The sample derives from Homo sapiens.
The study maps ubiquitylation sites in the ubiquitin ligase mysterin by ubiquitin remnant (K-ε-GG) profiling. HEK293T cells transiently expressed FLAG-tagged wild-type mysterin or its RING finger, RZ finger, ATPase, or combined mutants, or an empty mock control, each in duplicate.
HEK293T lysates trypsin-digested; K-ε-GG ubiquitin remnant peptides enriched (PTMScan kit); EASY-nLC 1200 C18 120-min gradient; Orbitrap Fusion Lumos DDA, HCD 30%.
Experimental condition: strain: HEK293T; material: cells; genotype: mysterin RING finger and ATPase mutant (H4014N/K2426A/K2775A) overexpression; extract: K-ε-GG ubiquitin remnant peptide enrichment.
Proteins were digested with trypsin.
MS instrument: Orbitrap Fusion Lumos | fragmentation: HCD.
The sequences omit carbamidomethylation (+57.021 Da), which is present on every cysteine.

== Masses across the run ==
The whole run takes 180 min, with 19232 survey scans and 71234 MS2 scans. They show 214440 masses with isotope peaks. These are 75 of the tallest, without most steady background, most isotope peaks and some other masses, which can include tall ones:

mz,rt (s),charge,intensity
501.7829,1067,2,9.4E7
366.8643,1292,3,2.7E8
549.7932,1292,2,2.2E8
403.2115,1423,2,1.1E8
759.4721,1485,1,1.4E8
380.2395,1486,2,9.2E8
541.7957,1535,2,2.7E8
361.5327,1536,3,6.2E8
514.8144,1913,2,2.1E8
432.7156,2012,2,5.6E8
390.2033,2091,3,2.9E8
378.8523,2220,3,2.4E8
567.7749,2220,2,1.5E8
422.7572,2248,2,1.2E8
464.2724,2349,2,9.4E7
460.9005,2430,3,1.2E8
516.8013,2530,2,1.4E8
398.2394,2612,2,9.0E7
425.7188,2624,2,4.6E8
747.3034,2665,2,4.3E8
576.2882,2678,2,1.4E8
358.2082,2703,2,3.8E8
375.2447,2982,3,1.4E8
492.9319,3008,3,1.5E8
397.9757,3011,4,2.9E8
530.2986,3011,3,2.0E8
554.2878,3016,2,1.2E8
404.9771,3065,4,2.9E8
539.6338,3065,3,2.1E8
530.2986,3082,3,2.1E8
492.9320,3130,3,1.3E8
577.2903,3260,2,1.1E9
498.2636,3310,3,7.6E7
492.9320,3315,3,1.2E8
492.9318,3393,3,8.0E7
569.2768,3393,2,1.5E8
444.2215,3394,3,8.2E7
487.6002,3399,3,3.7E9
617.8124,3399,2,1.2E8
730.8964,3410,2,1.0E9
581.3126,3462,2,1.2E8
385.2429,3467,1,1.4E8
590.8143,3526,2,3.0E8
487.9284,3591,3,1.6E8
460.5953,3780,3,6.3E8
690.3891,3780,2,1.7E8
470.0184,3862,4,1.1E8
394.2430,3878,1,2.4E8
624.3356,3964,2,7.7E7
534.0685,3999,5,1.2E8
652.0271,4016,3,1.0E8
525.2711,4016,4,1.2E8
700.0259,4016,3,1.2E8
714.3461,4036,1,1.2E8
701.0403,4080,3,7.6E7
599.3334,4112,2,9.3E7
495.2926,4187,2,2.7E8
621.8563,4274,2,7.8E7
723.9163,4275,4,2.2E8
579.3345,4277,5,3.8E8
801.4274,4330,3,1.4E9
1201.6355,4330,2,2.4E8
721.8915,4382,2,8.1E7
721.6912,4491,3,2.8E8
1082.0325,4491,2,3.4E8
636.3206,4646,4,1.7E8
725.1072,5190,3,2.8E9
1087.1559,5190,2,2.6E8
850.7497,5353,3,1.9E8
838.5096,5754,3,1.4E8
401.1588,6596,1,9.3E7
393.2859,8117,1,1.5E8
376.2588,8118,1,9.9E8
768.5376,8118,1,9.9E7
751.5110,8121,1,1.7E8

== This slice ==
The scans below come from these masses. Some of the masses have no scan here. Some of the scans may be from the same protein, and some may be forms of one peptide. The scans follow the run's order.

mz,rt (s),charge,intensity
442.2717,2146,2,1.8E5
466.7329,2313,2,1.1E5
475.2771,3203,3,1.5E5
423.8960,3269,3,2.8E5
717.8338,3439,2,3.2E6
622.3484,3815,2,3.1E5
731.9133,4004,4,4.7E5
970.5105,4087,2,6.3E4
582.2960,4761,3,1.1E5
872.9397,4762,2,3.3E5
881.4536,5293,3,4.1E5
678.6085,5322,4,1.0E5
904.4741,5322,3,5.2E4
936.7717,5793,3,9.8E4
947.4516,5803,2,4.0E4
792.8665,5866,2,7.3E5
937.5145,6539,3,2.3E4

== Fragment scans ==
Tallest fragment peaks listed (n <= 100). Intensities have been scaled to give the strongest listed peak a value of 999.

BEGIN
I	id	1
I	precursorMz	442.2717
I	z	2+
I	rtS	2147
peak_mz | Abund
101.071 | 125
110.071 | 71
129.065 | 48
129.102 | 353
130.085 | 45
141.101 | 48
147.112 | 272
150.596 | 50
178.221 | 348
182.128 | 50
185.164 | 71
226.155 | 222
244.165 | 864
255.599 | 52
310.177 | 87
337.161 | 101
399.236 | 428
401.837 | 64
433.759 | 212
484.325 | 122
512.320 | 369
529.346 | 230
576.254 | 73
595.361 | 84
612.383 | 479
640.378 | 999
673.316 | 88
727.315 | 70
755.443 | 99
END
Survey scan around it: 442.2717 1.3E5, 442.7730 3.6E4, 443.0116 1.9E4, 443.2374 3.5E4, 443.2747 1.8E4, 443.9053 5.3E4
Fragment ions:
ion	m/z
imm Q	101.071
y1-H2O	129.102
y1-NH3	130.085
y1	147.112
y2-H2O	226.155
y2	244.165
b3	399.236
precursor-NH3(2+)	433.759
a4	484.325
b4	512.320
a5	612.383
b5	640.378
Best candidate: RIEIQPK
ID confidence: moderate

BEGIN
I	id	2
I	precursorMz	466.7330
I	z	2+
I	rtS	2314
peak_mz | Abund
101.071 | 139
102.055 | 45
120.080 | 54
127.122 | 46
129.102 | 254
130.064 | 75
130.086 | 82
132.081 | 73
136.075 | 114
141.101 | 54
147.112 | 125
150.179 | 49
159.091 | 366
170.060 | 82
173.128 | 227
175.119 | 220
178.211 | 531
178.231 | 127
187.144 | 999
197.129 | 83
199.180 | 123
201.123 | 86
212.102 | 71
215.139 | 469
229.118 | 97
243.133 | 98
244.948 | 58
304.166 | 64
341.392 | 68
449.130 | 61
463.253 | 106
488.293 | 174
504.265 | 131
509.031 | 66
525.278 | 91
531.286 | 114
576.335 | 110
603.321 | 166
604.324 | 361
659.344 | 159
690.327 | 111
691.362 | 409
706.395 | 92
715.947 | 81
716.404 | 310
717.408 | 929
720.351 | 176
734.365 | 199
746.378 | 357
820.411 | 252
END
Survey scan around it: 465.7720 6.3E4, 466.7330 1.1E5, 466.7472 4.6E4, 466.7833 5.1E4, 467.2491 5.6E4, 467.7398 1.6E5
Fragment ions:
ion	m/z
imm Q	101.071
imm E	102.055
imm W	159.091
y1	175.119
y2	304.166
y4	531.286
y5	659.344
y6	746.378
Best candidate: WSQQVER
ID confidence: strong
Protein: Transmembrane protein 41B (TMEM41B, Q5BJD5)

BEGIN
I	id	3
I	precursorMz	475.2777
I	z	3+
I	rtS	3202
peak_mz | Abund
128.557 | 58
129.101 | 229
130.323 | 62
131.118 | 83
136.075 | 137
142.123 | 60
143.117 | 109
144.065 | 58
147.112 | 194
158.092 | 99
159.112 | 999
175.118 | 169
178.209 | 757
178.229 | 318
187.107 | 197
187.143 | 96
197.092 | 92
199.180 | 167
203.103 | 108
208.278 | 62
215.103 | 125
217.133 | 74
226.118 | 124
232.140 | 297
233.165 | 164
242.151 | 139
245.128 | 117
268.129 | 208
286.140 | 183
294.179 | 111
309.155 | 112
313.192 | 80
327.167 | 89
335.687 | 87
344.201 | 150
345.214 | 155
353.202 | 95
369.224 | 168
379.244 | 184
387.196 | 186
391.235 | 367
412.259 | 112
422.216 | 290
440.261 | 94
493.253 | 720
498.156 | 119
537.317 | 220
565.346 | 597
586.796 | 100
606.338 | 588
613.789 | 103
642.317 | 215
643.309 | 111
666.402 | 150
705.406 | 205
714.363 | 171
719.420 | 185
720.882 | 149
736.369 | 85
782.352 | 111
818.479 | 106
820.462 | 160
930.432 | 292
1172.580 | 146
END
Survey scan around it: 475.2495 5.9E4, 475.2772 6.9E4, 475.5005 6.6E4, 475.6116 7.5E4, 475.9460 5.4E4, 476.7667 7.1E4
Fragment ions:
ion	m/z
y1-NH3	158.092
y1	175.118
int. IAG	242.151
int. PQT-H2O	309.155
int. PQT	327.167
b6-H2O(2+)	344.201
b6(2+)	353.202
b3	379.244
y3	422.216
y4	493.253
y5	606.338
b6	705.406
y6	719.420
b7	818.479
y7	820.462
Best candidate: KIHPQTIIAGW[Trp->Kynurenin]R
ID confidence: strong
Protein: T-complex protein 1 subunit beta (CCT2, P78371)

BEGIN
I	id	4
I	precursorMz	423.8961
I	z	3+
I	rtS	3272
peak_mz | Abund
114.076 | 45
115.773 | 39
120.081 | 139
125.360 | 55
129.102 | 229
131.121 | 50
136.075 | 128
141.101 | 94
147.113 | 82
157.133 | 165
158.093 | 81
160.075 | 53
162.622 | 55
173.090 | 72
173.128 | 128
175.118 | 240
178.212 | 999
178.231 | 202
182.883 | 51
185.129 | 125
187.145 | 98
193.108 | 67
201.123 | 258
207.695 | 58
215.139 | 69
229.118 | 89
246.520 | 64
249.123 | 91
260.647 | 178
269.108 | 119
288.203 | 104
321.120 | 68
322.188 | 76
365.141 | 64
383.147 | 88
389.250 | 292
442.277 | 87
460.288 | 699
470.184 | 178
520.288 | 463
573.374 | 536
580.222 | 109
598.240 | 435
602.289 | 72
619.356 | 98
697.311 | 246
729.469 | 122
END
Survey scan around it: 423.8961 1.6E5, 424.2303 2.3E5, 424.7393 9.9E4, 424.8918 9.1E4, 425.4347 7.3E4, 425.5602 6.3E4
Fragment ions:
ion	m/z
int. LA-CO	157.133
y1-NH3	158.093
y1	175.118
int. LA	185.129
int. TL-CO	187.145
int. TL	215.139
b2	269.108
y2	288.203
b3-H2O	365.141
b3	383.147
y3	389.250
y4-H2O	442.277
y4	460.288
b4	470.184
y5	573.374
b6-H2O	580.222
b6	598.240
b7	697.311
y7	729.469
Best candidate: HMNSAGVLATLR
ID confidence: very strong
Protein: 3'(2'),5'-bisphosphate nucleotidase 1 (BPNT1, O95861)

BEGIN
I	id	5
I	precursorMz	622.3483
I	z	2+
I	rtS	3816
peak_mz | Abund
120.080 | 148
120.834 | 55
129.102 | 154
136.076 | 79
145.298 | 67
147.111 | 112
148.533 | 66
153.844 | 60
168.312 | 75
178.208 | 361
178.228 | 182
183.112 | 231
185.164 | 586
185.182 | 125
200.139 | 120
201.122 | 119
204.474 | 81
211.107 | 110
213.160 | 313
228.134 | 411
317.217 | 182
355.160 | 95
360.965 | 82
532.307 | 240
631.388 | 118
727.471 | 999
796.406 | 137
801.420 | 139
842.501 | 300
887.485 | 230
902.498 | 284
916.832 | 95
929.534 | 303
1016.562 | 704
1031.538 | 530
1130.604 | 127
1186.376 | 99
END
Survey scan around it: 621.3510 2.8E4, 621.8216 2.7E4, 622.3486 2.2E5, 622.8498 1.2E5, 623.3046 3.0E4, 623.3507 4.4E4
Fragment ions:
ion	m/z
y1-H2O	129.102
y1	147.111
int. SL-H2O	183.112
a2	200.139
int. SL	201.122
b2-NH3	211.107
b2	228.134
y3	317.217
y7	727.471
y8	842.501
y9	929.534
y10	1016.562
y11	1130.604
Best candidate: LNSSDPSLIGLK
ID confidence: very strong
Protein: Probable ATP-dependent RNA helicase DDX20 (DDX20, Q9UHI6)

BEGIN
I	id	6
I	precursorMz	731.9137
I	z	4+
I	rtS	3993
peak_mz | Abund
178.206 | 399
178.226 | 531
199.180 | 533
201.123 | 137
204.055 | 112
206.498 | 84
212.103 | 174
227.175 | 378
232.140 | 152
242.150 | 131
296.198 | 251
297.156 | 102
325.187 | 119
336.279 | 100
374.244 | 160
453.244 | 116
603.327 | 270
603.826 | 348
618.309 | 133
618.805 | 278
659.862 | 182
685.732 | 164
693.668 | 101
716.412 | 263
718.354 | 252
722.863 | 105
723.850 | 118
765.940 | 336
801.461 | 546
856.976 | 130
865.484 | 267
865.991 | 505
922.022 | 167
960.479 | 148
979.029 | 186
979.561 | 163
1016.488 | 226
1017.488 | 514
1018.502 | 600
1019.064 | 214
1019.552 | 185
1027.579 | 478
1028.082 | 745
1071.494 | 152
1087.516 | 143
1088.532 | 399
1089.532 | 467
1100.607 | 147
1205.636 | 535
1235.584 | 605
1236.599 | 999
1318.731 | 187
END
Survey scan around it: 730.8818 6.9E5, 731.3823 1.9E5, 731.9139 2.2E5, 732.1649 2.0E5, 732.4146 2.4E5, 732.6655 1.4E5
Fragment ions: no ion series assigned
Best candidate: unidentified

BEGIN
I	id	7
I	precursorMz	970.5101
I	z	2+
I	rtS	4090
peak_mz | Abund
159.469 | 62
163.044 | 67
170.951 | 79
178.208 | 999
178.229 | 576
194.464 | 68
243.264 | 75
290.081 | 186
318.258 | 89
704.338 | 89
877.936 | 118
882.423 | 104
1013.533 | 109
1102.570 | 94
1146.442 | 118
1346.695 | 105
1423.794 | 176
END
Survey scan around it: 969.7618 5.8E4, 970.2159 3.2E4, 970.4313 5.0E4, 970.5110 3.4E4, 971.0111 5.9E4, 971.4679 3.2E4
Fragment ions:
ion	m/z
y7	1013.533
y11	1423.794
Best candidate: LNSSDPSLIGLK[GG]QYYK
ID confidence: weak
Other candidates: LNSSDPSLIGLKQYYK[GG], very weak
Protein: Probable ATP-dependent RNA helicase DDX20 (DDX20, Q9UHI6), if the peptide is right

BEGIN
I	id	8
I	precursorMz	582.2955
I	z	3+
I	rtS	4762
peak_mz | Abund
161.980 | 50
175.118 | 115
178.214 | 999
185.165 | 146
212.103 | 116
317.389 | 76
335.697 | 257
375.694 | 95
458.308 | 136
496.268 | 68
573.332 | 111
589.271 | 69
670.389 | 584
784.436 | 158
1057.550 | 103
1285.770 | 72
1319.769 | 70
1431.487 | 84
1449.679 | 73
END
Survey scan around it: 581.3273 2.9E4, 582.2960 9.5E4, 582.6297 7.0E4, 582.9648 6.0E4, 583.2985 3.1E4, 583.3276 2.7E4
Fragment ions:
ion	m/z
y1	175.118
a2	185.165
int. NP	212.103
y6(2+)	335.697
y4	458.308
y5	573.332
b5	589.271
y6	670.389
y7	784.436
y10	1057.550
Best candidate: LVTDCVAAMNPDAVLR
ID confidence: strong
Protein: 3'(2'),5'-bisphosphate nucleotidase 1 (BPNT1, O95861)

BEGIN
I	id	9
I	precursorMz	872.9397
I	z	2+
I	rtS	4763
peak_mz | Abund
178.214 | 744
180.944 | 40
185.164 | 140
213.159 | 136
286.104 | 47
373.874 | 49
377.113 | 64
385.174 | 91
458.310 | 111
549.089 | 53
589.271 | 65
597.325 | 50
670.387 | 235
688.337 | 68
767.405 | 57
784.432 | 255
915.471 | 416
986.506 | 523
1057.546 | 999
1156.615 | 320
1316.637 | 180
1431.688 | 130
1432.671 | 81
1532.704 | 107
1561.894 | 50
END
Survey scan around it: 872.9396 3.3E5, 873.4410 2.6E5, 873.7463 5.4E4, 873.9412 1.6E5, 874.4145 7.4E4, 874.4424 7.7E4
Same neutral mass as scan 8, in a different charge state and at about the same time. Shared peaks include that scan's b5, y4, y6, y7 and y10.
Fragment ions:
ion	m/z
a2	185.164
b2	213.159
int. TDC	377.113
y4	458.310
b5	589.271
y6	670.387
b6	688.337
y7-NH3	767.405
y7	784.432
y8	915.471
y9	986.506
y10	1057.546
y11	1156.615
y12	1316.637
y13	1431.688
y14	1532.704
Best candidate: LVTDCVAAMNPDAVLR
ID confidence: very strong
Protein: 3'(2'),5'-bisphosphate nucleotidase 1 (BPNT1, O95861)

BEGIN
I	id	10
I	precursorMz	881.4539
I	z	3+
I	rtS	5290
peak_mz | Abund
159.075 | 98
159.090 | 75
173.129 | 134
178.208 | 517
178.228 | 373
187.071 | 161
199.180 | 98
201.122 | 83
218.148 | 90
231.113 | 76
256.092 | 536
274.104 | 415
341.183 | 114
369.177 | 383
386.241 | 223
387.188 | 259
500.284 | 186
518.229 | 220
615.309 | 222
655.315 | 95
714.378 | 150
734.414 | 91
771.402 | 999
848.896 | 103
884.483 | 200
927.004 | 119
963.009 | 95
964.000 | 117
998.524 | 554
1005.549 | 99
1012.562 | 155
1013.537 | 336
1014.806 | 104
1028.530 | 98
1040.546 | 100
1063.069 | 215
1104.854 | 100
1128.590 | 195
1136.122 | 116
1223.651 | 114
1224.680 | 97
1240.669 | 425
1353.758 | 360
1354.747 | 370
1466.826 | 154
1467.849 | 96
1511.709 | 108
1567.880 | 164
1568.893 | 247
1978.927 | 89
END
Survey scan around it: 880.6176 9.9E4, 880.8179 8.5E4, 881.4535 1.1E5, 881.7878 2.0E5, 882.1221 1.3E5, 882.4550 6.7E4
Fragment ions:
ion	m/z
a2	159.075
b2	187.071
y2-NH3	201.122
y2	218.148
b3-H2O	256.092
b3	274.104
b4-H2O	369.177
y4	386.241
b4	387.188
y5	500.284
b5	518.229
y6	615.309
y7	714.378
y8	771.402
y9	884.483
y18(2+)	963.009
y10	998.524
y19(2+)	1013.537
y20(2+)	1063.069
y21(2+)	1128.590
y11-NH3	1223.651
y11	1240.669
y12	1353.758
y13	1466.826
y14	1567.880
y14 M+1	1568.893
Best candidate: DASLMVTNDGATILK[GG]NIGVDNPAAK
ID confidence: very strong
Protein: T-complex protein 1 subunit beta (CCT2, P78371)

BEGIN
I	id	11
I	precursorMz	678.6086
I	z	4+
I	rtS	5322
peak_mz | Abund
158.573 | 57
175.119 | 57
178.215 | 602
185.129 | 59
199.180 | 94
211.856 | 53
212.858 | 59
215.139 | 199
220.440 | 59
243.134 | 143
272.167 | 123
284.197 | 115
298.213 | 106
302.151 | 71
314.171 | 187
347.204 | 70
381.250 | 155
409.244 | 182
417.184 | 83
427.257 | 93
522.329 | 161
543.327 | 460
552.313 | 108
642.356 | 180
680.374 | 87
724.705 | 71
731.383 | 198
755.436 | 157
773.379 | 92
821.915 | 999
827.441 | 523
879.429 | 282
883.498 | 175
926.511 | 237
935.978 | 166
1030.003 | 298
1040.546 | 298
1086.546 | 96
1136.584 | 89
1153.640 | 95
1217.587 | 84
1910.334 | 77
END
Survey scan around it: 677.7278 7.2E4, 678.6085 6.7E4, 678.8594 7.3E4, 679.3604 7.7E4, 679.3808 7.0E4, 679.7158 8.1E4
Fragment ions:
ion	m/z
y1	175.119
int. LA	185.129
a2	215.139
b2	243.134
y5(2+)	272.167
int. LLG	284.197
int. LAI	298.213
int. LGM	302.151
b3	314.171
y3	347.204
b4-H2O	409.244
int. GMLD	417.184
b4	427.257
b5-H2O	522.329
y5	543.327
y19(3+)	724.705
y7	731.383
y13(2+)	773.379
y14(2+)	821.915
y15(2+)	879.429
y16(2+)	935.978
y18(2+)	1030.003
y19(2+)	1086.546
y10	1217.587
Best candidate: ELAILLGMLDPAEKDEK[GG]GMPVTAR
ID confidence: strong
Other candidates: ELAILLGMLDPAEK[GG]DEKGMPVTAR, very weak
Protein: Peroxiredoxin-6 (PRDX6, P30041)

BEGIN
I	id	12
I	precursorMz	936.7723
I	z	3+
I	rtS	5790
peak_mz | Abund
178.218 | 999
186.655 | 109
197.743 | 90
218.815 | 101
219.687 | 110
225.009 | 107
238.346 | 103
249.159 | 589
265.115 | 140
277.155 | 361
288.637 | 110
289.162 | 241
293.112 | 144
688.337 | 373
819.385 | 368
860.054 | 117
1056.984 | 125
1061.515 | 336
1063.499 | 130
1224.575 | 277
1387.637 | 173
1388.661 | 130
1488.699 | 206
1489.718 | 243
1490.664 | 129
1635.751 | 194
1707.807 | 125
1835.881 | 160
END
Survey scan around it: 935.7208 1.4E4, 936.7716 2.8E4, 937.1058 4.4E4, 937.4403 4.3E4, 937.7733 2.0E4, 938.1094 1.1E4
Fragment ions:
ion	m/z
a2	249.159
b2	277.155
y2	289.162
int. YE	293.112
y6	688.337
y7	819.385
y8	1061.515
y9	1224.575
y10	1387.637
y11	1488.699
y12	1635.751
Best candidate: YLYEEYLQAFTYYK[GG]MGNLDNR
ID confidence: strong
Protein: ATP-binding cassette sub-family D member 3 (ABCD3, P28288)

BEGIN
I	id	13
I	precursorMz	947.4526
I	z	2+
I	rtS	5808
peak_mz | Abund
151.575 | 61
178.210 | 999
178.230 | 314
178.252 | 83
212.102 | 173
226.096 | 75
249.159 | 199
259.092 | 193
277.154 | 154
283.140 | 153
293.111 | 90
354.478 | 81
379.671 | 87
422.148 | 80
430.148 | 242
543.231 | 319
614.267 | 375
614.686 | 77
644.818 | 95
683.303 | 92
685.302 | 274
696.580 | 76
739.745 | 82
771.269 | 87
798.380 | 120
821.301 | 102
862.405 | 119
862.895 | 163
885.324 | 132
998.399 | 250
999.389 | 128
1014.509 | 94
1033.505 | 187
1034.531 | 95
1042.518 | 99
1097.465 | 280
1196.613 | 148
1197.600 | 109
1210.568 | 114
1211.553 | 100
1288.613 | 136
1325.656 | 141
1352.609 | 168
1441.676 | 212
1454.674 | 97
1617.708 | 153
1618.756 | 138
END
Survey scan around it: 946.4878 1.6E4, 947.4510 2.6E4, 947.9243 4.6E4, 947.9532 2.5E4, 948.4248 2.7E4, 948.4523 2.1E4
Fragment ions:
ion	m/z
a2	249.159
b2	277.154
y9	1196.613
y10	1325.656
y11	1454.674
Best candidate: YLYEEYLQAFTYYK
ID confidence: strong
Protein: ATP-binding cassette sub-family D member 3 (ABCD3, P28288)

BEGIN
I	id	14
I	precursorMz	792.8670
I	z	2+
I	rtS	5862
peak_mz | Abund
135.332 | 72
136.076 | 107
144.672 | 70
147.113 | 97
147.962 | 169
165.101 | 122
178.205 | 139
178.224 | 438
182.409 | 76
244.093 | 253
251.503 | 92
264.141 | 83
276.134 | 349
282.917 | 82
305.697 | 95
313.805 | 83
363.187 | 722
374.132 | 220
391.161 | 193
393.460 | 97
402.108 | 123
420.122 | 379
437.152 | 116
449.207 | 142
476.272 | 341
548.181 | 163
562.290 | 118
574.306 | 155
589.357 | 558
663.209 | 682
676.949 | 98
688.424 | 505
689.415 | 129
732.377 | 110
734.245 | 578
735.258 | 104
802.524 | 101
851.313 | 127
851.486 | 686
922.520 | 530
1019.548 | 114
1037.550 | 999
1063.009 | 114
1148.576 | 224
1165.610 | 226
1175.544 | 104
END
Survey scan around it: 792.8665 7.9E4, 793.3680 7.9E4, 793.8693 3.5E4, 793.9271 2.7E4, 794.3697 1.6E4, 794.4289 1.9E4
Fragment ions: no ion series assigned
Best candidate: unknown

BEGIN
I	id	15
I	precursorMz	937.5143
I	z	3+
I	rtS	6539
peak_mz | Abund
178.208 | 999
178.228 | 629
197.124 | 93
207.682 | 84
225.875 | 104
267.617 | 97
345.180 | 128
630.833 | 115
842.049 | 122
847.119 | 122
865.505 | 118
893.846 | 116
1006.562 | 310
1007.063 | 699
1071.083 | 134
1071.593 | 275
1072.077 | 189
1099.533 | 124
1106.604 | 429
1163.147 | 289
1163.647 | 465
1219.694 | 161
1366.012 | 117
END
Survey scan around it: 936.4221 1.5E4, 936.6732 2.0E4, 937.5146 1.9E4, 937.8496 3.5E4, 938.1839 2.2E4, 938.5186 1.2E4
Fragment ions:
ion	m/z
y18(2+)	1006.562
y18(2+) M+1	1007.063
y19(2+)	1071.083
y19(2+) M+1	1071.593
y20(2+)	1106.604
y21(2+)	1163.147
y21(2+) M+1	1163.647
y22(2+)	1219.694
Best candidate: TGDVLLAEPADFESLLLSRPVLEGLR
ID confidence: weak
Protein: Probable ATP-dependent RNA helicase DDX20 (DDX20, Q9UHI6), if the peptide is right

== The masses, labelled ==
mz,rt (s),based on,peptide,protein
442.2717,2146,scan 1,RIEIQPK (uncertain),-
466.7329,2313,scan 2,WSQQVER,TMEM41B
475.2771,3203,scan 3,KIHPQTIIAGW[Trp->Kynurenin]R,CCT2
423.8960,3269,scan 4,HMNSAGVLATLR,BPNT1
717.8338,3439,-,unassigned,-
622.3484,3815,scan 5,LNSSDPSLIGLK,DDX20
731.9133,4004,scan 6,unassigned,-
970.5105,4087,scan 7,LNSSDPSLIGLK[GG]QYYK (only a guess),"DDX20, if the peptide is right"
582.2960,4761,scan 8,LVTDCVAAMNPDAVLR,BPNT1
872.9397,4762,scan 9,LVTDCVAAMNPDAVLR,BPNT1
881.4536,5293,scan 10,DASLMVTNDGATILK[GG]NIGVDNPAAK,CCT2
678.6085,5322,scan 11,ELAILLGMLDPAEKDEK[GG]GMPVTAR (site uncertain),PRDX6
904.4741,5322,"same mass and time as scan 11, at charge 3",ELAILLGMLDPAEKDEK[GG]GMPVTAR (site uncertain),PRDX6
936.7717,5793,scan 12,YLYEEYLQAFTYYK[GG]MGNLDNR,ABCD3
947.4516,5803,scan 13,YLYEEYLQAFTYYK,ABCD3
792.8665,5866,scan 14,unassigned,-
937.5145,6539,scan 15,TGDVLLAEPADFESLLLSRPVLEGLR (uncertain),"DDX20, if the peptide is right"

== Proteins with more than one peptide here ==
- Scans 3 and 10: 2 peptides of T-complex protein 1 subunit beta (CCT2, P78371). These scans cover residues 58-82 and 120-131 of its 535 residues.
- Scans 4, 8 and 9: 2 peptides of 3'(2'),5'-bisphosphate nucleotidase 1 (BPNT1, O95861). These scans cover residues 202-217 and 278-289 of its 308 residues.
- Scans 12 and 13: 2 peptides of ATP-binding cassette sub-family D member 3 (ABCD3, P28288). These scans cover residues 161-181 of its 659 residues.